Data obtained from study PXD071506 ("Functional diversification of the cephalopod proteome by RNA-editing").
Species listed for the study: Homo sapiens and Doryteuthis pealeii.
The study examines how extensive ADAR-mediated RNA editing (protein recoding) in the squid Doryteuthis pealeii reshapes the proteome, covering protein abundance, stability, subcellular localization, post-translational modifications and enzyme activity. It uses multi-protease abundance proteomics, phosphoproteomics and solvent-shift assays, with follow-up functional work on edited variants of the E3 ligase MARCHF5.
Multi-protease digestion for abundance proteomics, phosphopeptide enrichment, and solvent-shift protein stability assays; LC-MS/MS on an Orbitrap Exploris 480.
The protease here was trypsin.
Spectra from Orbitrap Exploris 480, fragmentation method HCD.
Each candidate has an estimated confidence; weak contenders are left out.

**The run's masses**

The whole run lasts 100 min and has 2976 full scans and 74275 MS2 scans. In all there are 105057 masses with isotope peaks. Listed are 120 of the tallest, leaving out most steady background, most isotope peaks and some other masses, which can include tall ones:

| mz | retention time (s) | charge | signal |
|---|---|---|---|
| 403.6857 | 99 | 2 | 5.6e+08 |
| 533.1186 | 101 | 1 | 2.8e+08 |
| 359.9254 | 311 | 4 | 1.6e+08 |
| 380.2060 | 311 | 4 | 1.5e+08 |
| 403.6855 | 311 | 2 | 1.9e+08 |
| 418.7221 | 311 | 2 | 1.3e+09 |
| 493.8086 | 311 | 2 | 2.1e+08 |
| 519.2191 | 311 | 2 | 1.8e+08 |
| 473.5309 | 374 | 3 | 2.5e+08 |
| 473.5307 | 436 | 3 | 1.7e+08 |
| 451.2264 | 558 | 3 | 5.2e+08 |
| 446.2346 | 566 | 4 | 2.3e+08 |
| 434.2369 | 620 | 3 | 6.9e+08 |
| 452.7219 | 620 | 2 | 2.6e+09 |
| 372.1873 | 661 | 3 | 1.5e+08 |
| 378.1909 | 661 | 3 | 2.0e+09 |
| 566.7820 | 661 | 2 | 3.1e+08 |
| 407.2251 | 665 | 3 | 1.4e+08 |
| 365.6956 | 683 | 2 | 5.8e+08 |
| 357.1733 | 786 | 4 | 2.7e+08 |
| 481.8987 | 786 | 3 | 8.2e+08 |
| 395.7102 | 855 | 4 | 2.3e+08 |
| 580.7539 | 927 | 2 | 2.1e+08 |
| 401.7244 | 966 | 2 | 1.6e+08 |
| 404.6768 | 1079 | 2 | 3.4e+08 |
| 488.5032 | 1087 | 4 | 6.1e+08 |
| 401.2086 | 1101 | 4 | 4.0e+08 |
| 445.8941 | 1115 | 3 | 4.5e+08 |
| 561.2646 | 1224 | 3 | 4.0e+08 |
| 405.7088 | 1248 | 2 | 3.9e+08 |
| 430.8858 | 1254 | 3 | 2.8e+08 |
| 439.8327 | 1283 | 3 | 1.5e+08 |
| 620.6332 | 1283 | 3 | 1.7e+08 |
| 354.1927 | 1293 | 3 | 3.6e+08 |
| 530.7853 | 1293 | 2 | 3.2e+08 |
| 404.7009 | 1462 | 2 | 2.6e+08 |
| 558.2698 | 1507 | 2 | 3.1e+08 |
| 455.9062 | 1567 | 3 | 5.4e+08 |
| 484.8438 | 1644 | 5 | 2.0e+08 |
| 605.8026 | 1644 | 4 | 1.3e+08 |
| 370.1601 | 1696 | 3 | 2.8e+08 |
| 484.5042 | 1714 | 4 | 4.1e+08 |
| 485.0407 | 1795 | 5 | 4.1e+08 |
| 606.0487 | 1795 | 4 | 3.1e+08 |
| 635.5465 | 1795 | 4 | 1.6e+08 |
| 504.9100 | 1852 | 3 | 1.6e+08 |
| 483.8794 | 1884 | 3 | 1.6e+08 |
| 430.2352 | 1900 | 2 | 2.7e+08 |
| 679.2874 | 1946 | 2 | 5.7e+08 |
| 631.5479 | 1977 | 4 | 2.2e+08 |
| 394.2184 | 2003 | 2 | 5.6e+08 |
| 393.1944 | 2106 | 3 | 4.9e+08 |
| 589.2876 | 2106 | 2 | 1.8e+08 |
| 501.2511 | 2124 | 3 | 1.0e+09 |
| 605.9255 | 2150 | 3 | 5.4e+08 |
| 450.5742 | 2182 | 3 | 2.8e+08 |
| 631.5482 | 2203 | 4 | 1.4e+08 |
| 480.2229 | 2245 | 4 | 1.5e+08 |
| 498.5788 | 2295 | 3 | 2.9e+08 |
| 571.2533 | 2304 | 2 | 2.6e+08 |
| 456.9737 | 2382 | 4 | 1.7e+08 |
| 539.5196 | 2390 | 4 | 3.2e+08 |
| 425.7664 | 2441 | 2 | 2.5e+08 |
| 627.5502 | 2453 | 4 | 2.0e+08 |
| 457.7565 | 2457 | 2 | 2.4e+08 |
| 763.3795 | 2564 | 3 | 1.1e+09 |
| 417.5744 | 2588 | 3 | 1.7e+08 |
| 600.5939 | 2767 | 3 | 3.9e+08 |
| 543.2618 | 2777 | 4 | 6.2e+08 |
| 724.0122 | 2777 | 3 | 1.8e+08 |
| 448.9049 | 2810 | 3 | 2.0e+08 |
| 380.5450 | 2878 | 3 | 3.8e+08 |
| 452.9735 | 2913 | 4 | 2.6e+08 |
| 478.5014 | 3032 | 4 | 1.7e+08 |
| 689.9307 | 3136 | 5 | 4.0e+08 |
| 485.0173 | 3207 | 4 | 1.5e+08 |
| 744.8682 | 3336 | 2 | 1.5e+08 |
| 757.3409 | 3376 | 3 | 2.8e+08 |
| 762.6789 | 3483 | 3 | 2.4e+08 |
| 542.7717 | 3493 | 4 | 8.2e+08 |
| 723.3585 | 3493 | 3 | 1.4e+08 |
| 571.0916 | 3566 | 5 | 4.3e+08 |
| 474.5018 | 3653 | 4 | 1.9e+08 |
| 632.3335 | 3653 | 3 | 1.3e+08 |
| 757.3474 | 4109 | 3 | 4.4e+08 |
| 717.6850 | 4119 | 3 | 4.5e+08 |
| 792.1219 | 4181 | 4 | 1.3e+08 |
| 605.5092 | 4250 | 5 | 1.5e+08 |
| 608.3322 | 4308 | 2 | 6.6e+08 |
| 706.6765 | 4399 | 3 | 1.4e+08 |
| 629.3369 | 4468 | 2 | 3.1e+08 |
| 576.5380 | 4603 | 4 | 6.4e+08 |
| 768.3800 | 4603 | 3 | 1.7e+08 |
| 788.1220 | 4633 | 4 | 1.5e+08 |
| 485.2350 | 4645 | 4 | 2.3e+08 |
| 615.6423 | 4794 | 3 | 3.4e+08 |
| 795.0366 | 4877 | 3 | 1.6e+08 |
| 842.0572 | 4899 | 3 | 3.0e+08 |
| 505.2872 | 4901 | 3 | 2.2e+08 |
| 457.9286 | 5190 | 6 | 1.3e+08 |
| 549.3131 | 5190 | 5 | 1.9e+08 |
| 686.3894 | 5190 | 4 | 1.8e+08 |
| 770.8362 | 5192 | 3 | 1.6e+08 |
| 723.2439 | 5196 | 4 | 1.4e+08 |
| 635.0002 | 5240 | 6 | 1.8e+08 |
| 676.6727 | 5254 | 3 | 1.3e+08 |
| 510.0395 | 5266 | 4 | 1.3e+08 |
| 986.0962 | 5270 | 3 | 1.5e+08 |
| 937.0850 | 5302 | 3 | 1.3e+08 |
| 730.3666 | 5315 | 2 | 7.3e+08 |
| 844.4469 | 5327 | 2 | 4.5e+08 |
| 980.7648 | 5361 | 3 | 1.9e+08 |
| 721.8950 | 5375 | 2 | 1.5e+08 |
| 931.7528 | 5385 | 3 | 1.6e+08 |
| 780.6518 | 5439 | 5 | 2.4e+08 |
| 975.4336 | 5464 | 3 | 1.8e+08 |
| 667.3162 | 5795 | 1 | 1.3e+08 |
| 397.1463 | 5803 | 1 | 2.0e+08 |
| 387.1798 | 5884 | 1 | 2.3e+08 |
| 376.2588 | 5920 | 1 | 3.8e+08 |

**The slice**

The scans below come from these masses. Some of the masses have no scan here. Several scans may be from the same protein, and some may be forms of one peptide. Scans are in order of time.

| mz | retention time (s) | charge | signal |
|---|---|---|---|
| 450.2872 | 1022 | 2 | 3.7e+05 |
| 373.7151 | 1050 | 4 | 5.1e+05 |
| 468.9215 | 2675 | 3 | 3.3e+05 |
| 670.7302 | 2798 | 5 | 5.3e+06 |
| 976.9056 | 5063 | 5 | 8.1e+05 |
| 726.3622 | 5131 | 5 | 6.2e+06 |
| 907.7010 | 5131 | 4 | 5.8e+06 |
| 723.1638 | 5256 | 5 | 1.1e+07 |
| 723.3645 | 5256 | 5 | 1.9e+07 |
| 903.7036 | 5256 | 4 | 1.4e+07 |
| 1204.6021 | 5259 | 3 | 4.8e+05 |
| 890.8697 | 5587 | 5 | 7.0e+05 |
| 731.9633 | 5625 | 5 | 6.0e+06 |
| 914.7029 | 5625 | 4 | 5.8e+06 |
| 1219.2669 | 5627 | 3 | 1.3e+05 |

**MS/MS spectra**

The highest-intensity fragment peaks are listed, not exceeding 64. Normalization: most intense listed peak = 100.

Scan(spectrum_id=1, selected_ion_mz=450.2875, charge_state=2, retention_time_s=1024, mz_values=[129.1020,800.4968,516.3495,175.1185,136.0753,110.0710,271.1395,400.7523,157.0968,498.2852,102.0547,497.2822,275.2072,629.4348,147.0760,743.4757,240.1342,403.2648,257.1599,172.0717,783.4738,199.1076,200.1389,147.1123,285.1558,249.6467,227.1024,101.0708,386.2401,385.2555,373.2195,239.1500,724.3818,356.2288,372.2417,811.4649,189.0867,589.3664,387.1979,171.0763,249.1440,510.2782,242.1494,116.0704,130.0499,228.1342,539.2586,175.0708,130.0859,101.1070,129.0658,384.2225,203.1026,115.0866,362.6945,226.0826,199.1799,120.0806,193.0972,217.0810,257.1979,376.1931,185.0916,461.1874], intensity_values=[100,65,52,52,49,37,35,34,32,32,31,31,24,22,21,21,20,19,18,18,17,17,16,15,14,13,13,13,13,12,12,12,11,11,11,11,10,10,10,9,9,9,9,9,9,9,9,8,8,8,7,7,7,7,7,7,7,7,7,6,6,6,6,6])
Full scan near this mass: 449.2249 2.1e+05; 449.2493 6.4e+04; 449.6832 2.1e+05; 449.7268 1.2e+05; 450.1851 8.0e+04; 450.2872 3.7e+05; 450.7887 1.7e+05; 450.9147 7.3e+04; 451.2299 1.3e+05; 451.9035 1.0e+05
Assigned peaks: none
Proposed peptides: no confident match

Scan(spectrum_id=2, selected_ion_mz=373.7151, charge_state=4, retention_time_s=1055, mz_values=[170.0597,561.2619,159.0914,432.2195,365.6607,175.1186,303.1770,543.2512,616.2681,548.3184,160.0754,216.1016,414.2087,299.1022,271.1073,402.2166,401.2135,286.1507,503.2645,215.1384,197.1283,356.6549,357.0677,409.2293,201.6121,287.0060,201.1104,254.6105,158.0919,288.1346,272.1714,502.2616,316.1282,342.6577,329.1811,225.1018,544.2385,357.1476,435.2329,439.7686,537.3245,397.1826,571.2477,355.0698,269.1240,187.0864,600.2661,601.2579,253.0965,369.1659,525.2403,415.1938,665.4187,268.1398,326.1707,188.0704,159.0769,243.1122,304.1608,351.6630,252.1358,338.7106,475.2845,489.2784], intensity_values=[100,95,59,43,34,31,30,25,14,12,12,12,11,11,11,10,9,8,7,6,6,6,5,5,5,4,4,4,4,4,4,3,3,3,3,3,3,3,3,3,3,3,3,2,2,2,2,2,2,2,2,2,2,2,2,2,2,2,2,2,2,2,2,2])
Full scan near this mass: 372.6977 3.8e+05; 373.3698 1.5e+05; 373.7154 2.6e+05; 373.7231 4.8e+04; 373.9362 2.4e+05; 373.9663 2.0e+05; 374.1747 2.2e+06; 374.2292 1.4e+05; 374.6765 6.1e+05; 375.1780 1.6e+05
Assigned peaks:
158.0919  y1-NH3
175.1186  y1
329.1811  b3
409.2293  y3
439.7686  y8++
537.3245  y4
665.4187  y5
Proposed peptides:
* K(+42.01)SAPSTGGVKKPHR (confidence 25%)
* (+42.01)-KSAPSTGGVKKPHR (confidence 15%)
* another sequence or form (confidence 60%)
From: Histone H3.3 (H3-3A, P84243, Homo sapiens), if the peptide is right

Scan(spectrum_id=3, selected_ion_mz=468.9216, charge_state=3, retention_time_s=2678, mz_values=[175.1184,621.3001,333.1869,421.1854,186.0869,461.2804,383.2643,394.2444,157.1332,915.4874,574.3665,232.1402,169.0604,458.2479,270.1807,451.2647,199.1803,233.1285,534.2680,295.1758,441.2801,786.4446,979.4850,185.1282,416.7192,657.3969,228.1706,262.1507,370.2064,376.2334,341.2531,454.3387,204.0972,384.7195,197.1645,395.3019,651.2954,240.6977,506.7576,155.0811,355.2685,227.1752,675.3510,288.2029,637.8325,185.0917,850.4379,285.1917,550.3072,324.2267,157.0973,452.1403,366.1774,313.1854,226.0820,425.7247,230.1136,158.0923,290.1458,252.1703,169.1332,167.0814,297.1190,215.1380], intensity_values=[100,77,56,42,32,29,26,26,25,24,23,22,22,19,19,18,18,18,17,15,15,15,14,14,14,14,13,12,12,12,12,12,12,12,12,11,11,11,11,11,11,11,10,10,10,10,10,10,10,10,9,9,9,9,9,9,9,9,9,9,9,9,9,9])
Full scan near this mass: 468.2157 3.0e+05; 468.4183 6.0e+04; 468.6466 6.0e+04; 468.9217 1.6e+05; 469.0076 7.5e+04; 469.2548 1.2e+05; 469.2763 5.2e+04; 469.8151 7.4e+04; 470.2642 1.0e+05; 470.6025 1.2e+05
Assigned peaks: none
Proposed peptides: unassigned

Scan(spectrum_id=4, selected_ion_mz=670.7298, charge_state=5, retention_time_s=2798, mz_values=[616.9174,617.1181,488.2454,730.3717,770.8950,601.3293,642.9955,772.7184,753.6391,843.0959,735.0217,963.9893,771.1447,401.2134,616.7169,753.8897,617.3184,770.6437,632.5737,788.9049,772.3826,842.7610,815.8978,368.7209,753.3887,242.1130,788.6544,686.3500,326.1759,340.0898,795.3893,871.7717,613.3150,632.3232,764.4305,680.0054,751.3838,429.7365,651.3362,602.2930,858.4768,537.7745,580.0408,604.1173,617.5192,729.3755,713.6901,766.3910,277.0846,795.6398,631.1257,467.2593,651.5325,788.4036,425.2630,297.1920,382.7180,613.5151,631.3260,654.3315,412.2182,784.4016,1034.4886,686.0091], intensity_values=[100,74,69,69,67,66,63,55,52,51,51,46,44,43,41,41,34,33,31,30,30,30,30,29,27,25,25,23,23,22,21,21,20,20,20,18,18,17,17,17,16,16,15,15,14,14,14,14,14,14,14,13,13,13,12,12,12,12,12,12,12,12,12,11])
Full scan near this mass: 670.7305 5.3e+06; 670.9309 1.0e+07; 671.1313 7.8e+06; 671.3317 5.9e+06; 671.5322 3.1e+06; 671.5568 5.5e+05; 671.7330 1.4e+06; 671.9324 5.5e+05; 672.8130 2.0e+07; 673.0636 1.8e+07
Assigned peaks: none
Proposed peptides: unassigned

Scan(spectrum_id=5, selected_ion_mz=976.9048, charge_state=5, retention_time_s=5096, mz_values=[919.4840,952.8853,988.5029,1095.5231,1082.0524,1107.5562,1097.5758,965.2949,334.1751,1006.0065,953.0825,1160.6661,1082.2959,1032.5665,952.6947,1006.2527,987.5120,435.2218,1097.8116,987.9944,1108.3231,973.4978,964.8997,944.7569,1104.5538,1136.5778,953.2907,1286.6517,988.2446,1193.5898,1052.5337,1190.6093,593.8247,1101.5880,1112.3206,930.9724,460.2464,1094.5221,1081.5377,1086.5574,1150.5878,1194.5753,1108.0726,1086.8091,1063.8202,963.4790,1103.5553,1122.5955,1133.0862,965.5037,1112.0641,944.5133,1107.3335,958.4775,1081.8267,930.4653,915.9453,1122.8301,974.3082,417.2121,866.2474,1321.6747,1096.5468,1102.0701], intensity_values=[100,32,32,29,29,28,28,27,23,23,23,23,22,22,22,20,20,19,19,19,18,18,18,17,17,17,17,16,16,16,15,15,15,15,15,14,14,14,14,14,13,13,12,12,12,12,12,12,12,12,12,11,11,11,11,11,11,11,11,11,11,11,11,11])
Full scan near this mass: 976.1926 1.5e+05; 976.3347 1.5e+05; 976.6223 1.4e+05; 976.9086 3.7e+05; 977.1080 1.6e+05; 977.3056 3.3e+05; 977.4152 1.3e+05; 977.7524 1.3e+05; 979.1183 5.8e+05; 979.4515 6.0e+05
Assigned peaks: none
Proposed peptides: not identified

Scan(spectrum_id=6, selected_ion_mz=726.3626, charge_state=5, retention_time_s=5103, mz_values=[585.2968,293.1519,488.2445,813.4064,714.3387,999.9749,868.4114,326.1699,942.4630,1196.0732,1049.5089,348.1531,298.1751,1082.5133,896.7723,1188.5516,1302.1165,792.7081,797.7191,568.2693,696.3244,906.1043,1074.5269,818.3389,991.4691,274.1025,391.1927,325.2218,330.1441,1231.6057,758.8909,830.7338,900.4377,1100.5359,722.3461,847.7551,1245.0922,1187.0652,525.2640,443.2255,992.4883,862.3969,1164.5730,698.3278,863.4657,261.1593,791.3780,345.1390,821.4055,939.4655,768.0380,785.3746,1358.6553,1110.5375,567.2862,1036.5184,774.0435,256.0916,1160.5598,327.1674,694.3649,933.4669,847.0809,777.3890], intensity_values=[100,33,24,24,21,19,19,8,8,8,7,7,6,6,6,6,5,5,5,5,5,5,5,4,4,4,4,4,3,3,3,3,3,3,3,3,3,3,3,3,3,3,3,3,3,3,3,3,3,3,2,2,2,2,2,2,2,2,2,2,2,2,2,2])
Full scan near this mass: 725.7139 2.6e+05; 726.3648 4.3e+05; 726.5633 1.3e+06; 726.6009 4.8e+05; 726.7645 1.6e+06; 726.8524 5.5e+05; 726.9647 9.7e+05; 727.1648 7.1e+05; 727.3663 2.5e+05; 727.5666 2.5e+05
Assigned peaks:
293.1519  y5++
325.2218  internal-PVK
326.1699  internal-PDI
391.1927  y3
488.2445  y4
567.2862  y5-H2O
568.2693  y5-NH3
585.2968  y5
696.3244  y6-H2O
714.3387  y6
774.0435  b19+++
797.7191  b20+++
813.4064  y7
868.4114  b22+++
906.1043  b23+++
1036.5184  b17++
1160.5598  b19++
1187.0652  b20-H2O++
1196.0732  b20++
1302.1165  b22++
1358.6553  b23++
Proposed peptides:
* NLPVKFYIDESEEKEHLM(+15.99)TAPDIVVEPPSER (confidence 90%)
From: Anion exchange protein (Q8I8G6, Doryteuthis pealeii)

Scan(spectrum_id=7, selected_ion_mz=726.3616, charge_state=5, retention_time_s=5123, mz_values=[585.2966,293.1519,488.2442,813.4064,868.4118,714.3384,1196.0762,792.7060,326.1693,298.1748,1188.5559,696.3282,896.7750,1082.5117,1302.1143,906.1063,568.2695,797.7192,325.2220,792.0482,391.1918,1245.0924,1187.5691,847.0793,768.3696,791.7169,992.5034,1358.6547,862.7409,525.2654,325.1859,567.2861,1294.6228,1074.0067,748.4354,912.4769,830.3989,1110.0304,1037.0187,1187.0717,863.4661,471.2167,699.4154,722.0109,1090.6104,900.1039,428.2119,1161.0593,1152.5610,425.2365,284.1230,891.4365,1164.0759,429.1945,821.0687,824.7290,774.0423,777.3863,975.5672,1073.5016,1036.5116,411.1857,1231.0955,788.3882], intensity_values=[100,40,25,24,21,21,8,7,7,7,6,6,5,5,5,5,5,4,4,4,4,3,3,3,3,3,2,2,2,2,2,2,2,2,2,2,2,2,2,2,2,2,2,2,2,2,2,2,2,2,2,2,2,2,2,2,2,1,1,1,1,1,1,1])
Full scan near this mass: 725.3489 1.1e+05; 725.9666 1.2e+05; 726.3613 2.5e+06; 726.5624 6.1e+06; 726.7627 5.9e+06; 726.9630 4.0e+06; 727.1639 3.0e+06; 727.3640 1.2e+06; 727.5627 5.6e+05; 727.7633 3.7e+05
Same precursor as scan 6 and at about the same time. Shared peaks include scan 6's b23++, b23+++, y3, y4, y5, y5++, y6 and y7.
Assigned peaks:
284.1230  internal-APD
293.1519  y5++
325.1859  b3
325.2220  internal-PVK
326.1693  internal-PDI
391.1918  y3
411.1857  internal-EPPS
425.2365  internal-PDIV
471.2167  y4-NH3
488.2442  y4
567.2861  y5-H2O
568.2695  y5-NH3
585.2966  y5
696.3282  y6-H2O
699.4154  b6
714.3384  y6
748.4354  internal-PVKFYI
774.0423  b19+++
797.7192  b20+++
813.4064  y7
868.4118  b22+++
906.1063  b23+++
912.4769  y8
975.5672  b8
1036.5116  b17++
1037.0187  b17++ isotope
1110.0304  b18++
1152.5610  y20-H2O++
1187.0717  b20-H2O++
1187.5691  b20-NH3++
1196.0762  b20++
1302.1143  b22++
1358.6547  b23++
Proposed peptides:
* NLPVKFYIDESEEKEHLM(+15.99)TAPDIVVEPPSER (confidence 99%)
From: Anion exchange protein (Q8I8G6, Doryteuthis pealeii)

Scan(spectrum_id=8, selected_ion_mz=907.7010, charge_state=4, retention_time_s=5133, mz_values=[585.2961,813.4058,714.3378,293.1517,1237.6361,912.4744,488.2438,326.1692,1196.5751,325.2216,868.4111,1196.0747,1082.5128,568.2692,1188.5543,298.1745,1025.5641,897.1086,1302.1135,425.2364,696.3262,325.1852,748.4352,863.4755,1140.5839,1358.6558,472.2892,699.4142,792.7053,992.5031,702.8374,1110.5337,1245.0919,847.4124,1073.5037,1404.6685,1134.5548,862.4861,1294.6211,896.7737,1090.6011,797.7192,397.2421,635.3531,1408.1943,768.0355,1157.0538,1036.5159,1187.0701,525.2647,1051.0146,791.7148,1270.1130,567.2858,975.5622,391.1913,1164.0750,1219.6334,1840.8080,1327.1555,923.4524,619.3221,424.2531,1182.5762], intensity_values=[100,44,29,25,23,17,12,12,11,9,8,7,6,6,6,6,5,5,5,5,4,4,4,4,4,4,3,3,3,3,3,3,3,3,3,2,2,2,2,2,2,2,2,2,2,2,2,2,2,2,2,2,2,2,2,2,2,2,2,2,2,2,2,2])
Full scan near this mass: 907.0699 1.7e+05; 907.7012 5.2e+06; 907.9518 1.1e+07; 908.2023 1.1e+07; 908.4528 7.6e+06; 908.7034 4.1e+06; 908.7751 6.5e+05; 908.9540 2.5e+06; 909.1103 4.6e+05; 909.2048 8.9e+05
The same neutral mass as scan 6, in a different charge state. The peaks in common include that scan's b22+++, b23++, y3, y4, y5, y5++, y6 and y7.
Assigned peaks:
293.1517  y5++
325.1852  b3
325.2216  internal-PVK
326.1692  internal-PDI
391.1913  y3
424.2531  b4
425.2364  internal-PDIV
472.2892  internal-PVKF
488.2438  y4
567.2858  y5-H2O
568.2692  y5-NH3
585.2961  y5
619.3221  y11++
635.3531  internal-PVKFY
696.3262  y6-H2O
699.4142  b6
714.3378  y6
748.4352  internal-PVKFYI
797.7192  b20+++
813.4058  y7
862.4861  b7
868.4111  b22+++
912.4744  y8
975.5622  b8
1025.5641  y9
1036.5159  b17++
1140.5839  y10
1187.0701  b20-H2O++
1196.0747  b20++
1196.5751  y21-NH3++
1219.6334  b10
1237.6361  y11
1302.1135  b22++
1358.6558  b23++
1408.1943  b24++
Proposed peptides:
* NLPVKFYIDESEEKEHLM(+15.99)TAPDIVVEPPSER (confidence 99%)
From: Anion exchange protein (Q8I8G6, Doryteuthis pealeii)

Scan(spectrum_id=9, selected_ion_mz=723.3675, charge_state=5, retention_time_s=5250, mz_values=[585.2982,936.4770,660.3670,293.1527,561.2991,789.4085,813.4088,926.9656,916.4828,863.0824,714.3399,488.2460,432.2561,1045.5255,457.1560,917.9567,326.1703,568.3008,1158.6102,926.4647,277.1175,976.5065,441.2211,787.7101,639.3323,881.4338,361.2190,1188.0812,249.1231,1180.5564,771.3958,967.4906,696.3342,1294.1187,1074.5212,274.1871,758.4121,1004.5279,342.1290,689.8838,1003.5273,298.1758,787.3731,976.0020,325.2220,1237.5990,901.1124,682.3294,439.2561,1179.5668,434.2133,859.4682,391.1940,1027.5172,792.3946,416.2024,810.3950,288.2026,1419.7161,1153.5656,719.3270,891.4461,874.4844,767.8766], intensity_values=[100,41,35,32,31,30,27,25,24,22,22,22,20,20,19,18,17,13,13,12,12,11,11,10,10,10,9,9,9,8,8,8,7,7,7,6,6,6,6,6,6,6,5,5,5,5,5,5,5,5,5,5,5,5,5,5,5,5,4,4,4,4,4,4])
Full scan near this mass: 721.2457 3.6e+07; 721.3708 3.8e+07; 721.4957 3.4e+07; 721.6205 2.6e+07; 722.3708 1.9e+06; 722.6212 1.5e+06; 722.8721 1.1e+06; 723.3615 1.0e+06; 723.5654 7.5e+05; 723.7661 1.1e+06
Assigned peaks:
293.1527  y5++
325.2220  internal-PVK
326.1703  internal-PDI
391.1940  y3
488.2460  y4
585.2982  y5
696.3342  y6-H2O
714.3399  y6
792.3946  b20+++
813.4088  y7
863.0824  b22+++
1027.5172  b17-H2O++
1153.5656  y20++
1179.5668  b20-NH3++
1188.0812  b20++
1294.1187  b22++
Proposed peptides:
* NLPVKFYIDESEEKEHLMTAPDIVVEPPSER as its M+1 isotope (confidence 90%)
From: Anion exchange protein (Q8I8G6, Doryteuthis pealeii)

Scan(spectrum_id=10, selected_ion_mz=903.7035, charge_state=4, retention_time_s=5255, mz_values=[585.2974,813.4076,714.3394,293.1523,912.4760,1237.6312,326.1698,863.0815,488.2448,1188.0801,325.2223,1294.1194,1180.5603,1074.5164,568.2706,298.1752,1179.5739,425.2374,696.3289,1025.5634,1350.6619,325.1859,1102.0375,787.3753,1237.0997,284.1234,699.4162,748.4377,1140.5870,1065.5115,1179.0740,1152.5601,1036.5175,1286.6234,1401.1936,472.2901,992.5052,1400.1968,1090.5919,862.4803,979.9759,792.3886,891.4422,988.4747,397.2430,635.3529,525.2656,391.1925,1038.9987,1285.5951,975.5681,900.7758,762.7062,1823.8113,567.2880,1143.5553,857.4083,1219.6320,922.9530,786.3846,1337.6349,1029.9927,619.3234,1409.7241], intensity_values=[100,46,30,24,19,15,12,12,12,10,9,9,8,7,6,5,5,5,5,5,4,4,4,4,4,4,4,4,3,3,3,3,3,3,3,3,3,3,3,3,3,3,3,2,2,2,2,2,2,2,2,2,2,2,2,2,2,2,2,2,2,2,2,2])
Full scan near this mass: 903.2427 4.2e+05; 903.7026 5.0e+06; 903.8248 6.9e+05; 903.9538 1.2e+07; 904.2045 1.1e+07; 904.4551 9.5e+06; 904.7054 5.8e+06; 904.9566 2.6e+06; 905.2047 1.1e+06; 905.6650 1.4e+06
Against scan 7, the neutral mass is about 15.99 Da lighter. Shared peaks include that scan's b17++, y3, y4, y5, y5++, y6, y7 and y8. Moved by the same mass, divided by the ion's charge: that scan's b18++ to 1102.0375, b20++ to 1188.0801, b20+++ to 792.3886, b22++ to 1294.1194, b22+++ to 863.0815.
Assigned peaks:
284.1234  internal-APD
293.1523  y5++
325.1859  b3
325.2223  internal-PVK
326.1698  internal-PDI
391.1925  y3
425.2374  internal-PDIV
472.2901  internal-PVKF
488.2448  y4
567.2880  y5-H2O
568.2706  y5-NH3
585.2974  y5
619.3234  y11++
635.3529  internal-PVKFY
696.3289  y6-H2O
699.4162  b6
714.3394  y6
748.4377  internal-PVKFYI
792.3886  b20+++
813.4076  y7
862.4803  b7
863.0815  b22+++
900.7758  b23+++
912.4760  y8
975.5681  b8
979.9759  b16++
1025.5634  y9
1036.5175  b17++
1090.5919  b9
1102.0375  b18++
1140.5870  y10
1143.5553  b19-H2O++
1152.5601  b19++
1179.0740  b20-H2O++
1179.5739  b20-NH3++
1188.0801  b20++
1219.6320  b10
1237.6312  y11
1285.5951  b22-NH3++
1294.1194  b22++
1350.6619  b23++
1400.1968  b24++
1409.7241  y13
Proposed peptides:
* NLPVKFYIDESEEKEHLMTAPDIVVEPPSER (confidence 99%)
From: Anion exchange protein (Q8I8G6, Doryteuthis pealeii)

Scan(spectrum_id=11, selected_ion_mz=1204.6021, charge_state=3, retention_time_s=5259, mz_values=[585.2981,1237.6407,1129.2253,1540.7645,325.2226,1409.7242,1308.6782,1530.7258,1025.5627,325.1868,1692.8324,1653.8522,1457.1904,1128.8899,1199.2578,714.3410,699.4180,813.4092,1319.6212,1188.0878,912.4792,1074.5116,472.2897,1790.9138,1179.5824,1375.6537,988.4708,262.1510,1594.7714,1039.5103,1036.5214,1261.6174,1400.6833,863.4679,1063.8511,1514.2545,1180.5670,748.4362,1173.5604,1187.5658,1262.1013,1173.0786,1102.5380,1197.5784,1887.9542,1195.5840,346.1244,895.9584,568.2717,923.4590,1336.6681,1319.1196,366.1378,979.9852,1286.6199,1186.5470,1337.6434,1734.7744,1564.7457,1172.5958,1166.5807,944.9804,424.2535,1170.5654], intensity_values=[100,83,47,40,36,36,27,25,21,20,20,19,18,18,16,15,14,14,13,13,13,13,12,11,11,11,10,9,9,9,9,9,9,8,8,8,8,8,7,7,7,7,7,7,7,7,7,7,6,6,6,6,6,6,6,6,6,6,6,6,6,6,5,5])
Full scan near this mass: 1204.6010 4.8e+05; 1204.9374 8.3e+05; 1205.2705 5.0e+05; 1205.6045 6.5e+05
The same neutral mass as scan 10, at another charge and at about the same time. Recurring here: scan 10's b20++, y5, y6, y7, y8, y9, y11 and y13.
Assigned peaks:
325.1868  b3
325.2226  internal-PVK
346.1244  internal-ESE
424.2535  b4
472.2897  internal-PVKF
568.2717  y5-NH3
585.2981  y5
699.4180  b6
714.3410  y6
748.4362  internal-PVKFYI
813.4092  y7
895.9584  y16++
912.4792  y8
979.9852  b16++
1025.5627  y9
1036.5214  b17++
1128.8899  y29+++
1129.2253  y29+++ isotope
1166.5807  y30+++
1188.0878  b20++
1237.6407  y11
1261.6174  y22++
1308.6782  y12
1319.1196  y23++
1319.6212  y23++ isotope
1375.6537  y24++
1409.7242  y13
1457.1904  y25++
1514.2545  b26++
1530.7258  y26++
1540.7645  y14
1564.7457  b13
1594.7714  y27++
1653.8522  y15
1692.8324  b14
1790.9138  y16
Proposed peptides:
* NLPVKFYIDESEEKEHLMTAPDIVVEPPSER (confidence 99%)
From: Anion exchange protein (Q8I8G6, Doryteuthis pealeii)

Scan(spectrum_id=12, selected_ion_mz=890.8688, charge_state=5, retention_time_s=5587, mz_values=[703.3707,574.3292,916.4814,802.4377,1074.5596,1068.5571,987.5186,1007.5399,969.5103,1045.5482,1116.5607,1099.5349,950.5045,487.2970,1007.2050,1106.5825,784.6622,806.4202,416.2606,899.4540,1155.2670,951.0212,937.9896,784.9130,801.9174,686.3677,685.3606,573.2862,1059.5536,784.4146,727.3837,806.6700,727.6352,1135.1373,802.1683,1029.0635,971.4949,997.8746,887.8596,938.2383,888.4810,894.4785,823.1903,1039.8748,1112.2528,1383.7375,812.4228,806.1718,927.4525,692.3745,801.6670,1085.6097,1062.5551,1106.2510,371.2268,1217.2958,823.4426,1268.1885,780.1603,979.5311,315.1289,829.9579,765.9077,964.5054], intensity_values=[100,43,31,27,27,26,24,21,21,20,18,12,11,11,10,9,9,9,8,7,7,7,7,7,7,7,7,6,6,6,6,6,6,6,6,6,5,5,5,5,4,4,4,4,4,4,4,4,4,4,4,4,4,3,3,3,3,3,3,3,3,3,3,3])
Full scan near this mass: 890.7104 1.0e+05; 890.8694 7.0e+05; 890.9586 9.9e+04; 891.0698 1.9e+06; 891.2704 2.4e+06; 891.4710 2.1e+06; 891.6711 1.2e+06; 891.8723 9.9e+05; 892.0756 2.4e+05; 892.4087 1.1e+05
Assigned peaks: none
Proposed peptides: no peptide assigned

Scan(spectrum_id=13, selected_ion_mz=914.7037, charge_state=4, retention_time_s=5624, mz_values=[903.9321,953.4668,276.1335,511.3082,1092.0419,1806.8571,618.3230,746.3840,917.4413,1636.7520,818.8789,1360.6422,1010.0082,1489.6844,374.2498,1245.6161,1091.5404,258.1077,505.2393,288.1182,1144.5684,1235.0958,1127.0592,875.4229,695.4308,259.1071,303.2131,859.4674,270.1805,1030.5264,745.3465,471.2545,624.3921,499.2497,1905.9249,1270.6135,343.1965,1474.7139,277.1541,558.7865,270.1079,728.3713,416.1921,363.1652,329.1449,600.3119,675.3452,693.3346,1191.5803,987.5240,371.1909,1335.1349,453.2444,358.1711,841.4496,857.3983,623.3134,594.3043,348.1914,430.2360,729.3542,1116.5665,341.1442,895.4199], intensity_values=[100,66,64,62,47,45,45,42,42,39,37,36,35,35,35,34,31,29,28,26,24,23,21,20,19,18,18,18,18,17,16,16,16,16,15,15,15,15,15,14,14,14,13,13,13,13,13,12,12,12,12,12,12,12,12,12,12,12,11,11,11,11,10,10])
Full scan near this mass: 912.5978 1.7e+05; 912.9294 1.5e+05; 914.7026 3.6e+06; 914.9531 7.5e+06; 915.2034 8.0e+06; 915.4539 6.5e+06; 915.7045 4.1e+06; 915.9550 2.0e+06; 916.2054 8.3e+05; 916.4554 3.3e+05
Assigned peaks:
258.1077  internal-QE
259.1071  b2-NH3
270.1079  internal-EAS-H2O
270.1805  internal-LVG
276.1335  b2
277.1541  internal-YL
288.1182  internal-EAS
303.2131  y2
329.1449  internal-QEA
343.1965  internal-SAAI
348.1914  internal-AYL
358.1711  internal-QSAA
363.1652  b3
371.1909  internal-LQE
374.2498  y3
416.1921  b4-H2O
505.2393  b5
511.3082  y4
600.3119  b6-H2O
618.3230  b6
623.3134  y10++
624.3921  y5
675.3452  b7
695.4308  y6
728.3713  b8-H2O
729.3542  b8-NH3
745.3465  y12++
746.3840  b8
818.8789  y13++
841.4496  b9-H2O
859.4674  b9
875.4229  y14++
895.4199  y15-NH3++
903.9321  y15++
917.4413  y7
953.4668  y16++
987.5240  b10
1010.0082  y17++
1030.5264  y8
1091.5404  y18++
1092.0419  y18++ isotope
1116.5665  b11
1127.0592  y19++
1144.5684  y9
1191.5803  y20++
1235.0958  y21++
1245.6161  y10
1270.6135  y22++
1335.1349  y23++
1360.6422  y11
1474.7139  b15
1489.6844  y12
1636.7520  y13
1806.8571  y15
1905.9249  y16
Proposed peptides:
* FQSAAIGALQEASEAYLVGLFEDTNLC(+119.00)AIHAKR (confidence 90%)
From: Histone H3.3 (H3-3A, P84243, Homo sapiens)

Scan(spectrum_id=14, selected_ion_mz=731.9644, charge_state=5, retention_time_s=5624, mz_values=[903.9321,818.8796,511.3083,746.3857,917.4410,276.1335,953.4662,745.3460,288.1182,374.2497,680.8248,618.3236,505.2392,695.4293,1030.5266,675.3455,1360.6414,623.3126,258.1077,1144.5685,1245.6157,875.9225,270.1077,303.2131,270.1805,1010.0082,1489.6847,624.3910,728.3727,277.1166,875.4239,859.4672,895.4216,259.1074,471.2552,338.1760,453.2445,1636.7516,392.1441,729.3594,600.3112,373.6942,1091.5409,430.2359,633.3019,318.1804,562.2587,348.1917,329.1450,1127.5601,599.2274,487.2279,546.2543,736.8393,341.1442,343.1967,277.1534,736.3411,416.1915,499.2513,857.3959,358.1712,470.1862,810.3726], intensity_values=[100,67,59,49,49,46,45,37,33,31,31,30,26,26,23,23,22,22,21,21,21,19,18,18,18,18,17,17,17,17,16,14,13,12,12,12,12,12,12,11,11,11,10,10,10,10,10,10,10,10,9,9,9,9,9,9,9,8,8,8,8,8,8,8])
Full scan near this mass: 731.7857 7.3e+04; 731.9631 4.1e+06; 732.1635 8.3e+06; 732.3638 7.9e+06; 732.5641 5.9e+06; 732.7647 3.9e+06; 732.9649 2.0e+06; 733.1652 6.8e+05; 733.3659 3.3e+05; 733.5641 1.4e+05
The same neutral mass as scan 13, in a different charge state and at about the same time. Recurring here: that scan's y12++, y13, y13++, y14++, y15++, y16++, y17++ and y18++.
Assigned peaks:
258.1077  internal-QE
259.1074  b2-NH3
270.1077  internal-EAS-H2O
270.1805  internal-LVG
276.1335  b2
277.1166  internal-FE
277.1534  internal-YL
288.1182  internal-EAS
303.2131  y2
318.1804  internal-GLF
329.1450  internal-QEA
343.1967  internal-SAAI
348.1917  internal-AYL
358.1712  internal-QSAA
374.2497  y3
392.1441  internal-FED
416.1915  b4-H2O
487.2279  b5-H2O
505.2392  b5
511.3083  y4
546.2543  y13+++
600.3112  b6-H2O
618.3236  b6
623.3126  y10++
624.3910  y5
675.3455  b7
680.8248  y11++
695.4293  y6
729.3594  b8-NH3
736.3411  y12-H2O++
736.8393  y12-NH3++
745.3460  y12++
746.3857  b8
810.3726  y13-NH3++
818.8796  y13++
859.4672  b9
875.4239  y14++
875.9225  y14++ isotope
895.4216  y15-NH3++
903.9321  y15++
917.4410  y7
953.4662  y16++
1010.0082  y17++
1030.5266  y8
1091.5409  y18++
1127.5601  y31+++
1144.5685  y9
1245.6157  y10
1360.6414  y11
1489.6847  y12
1636.7516  y13
Proposed peptides:
* FQSAAIGALQEASEAYLVGLFEDTNLC(+119.00)AIHAKR (confidence 90%)
From: Histone H3.3 (H3-3A, P84243, Homo sapiens)

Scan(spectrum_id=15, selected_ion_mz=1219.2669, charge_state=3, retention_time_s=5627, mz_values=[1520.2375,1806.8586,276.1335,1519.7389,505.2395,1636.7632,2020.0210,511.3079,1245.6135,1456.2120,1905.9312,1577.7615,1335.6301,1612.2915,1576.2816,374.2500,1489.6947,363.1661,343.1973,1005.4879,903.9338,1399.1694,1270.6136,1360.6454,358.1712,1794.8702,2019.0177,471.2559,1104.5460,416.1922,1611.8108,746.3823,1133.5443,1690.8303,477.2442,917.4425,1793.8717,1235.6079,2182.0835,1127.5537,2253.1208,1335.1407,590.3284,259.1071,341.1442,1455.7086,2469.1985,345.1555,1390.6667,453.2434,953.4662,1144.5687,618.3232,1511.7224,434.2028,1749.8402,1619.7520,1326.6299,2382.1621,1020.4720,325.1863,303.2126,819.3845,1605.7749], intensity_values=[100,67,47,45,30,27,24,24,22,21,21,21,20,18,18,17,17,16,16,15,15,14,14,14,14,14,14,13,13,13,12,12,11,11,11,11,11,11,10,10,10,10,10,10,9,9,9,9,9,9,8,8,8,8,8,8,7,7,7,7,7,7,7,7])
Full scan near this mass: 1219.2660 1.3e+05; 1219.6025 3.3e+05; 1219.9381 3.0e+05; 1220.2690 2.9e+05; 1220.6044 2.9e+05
The same neutral mass as scan 14, in a different charge state and at about the same time. Shared peaks include scan 14's y7, y9, y10, y11, y12, y13, y15++ and y16++.
Assigned peaks:
259.1071  b2-NH3
276.1335  b2
303.2126  y2
343.1973  internal-SAAI
345.1555  b3-H2O
358.1712  internal-QSAA
363.1661  b3
374.2500  y3
416.1922  b4-H2O
434.2028  b4
477.2442  a5
505.2395  b5
511.3079  y4
590.3284  a6
618.3232  b6
746.3823  b8
903.9338  y15++
917.4425  y7
953.4662  y16++
1127.5537  y9-NH3
1144.5687  y9
1245.6135  y10
1270.6136  y22++
1326.6299  y23-NH3++
1335.1407  y23++
1360.6454  y11
1390.6667  y24-NH3++
1399.1694  y24++
1455.7086  y25++
1456.2120  y25++ isotope
1489.6947  y12
1519.7389  y27++
1520.2375  y27++ isotope
1576.2816  y28++
1611.8108  y29++
1619.7520  b16-H2O
1636.7632  y13
1690.8303  y31++
1749.8402  y14
1806.8586  y15
1905.9312  y16
2019.0177  y17
2020.0210  b20
2182.0835  y18
2253.1208  y19
2382.1621  y20
2469.1985  y21
Proposed peptides:
* FQSAAIGALQEASEAYLVGLFEDTNLC(+119.00)AIHAKR (confidence 85%)
* another sequence or form (confidence 15%)
From: Histone H3.3 (H3-3A, P84243, Homo sapiens)

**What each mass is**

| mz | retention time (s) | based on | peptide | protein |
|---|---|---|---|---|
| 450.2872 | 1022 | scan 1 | no label | - |
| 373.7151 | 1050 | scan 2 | K(+42.01)SAPSTGGVKKPHR (only a guess) | H3-3A, if the peptide is right |
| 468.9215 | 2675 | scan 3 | no label | - |
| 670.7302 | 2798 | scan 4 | no label | - |
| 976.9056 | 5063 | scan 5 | no label | - |
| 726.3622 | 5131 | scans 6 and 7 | NLPVKFYIDESEEKEHLM(+15.99)TAPDIVVEPPSER | Anion exchange protein (Q8I8G6) |
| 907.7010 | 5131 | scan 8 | NLPVKFYIDESEEKEHLM(+15.99)TAPDIVVEPPSER | Anion exchange protein (Q8I8G6) |
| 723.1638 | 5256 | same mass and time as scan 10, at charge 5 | NLPVKFYIDESEEKEHLMTAPDIVVEPPSER | Anion exchange protein (Q8I8G6) |
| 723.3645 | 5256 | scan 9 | NLPVKFYIDESEEKEHLMTAPDIVVEPPSER as its M+1 isotope | Anion exchange protein (Q8I8G6) |
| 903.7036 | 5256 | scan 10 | NLPVKFYIDESEEKEHLMTAPDIVVEPPSER | Anion exchange protein (Q8I8G6) |
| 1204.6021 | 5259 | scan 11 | NLPVKFYIDESEEKEHLMTAPDIVVEPPSER | Anion exchange protein (Q8I8G6) |
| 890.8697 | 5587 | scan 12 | no label | - |
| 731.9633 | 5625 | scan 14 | FQSAAIGALQEASEAYLVGLFEDTNLC(+119.00)AIHAKR | H3-3A |
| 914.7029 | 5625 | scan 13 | FQSAAIGALQEASEAYLVGLFEDTNLC(+119.00)AIHAKR | H3-3A |
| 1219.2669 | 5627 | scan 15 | FQSAAIGALQEASEAYLVGLFEDTNLC(+119.00)AIHAKR | H3-3A |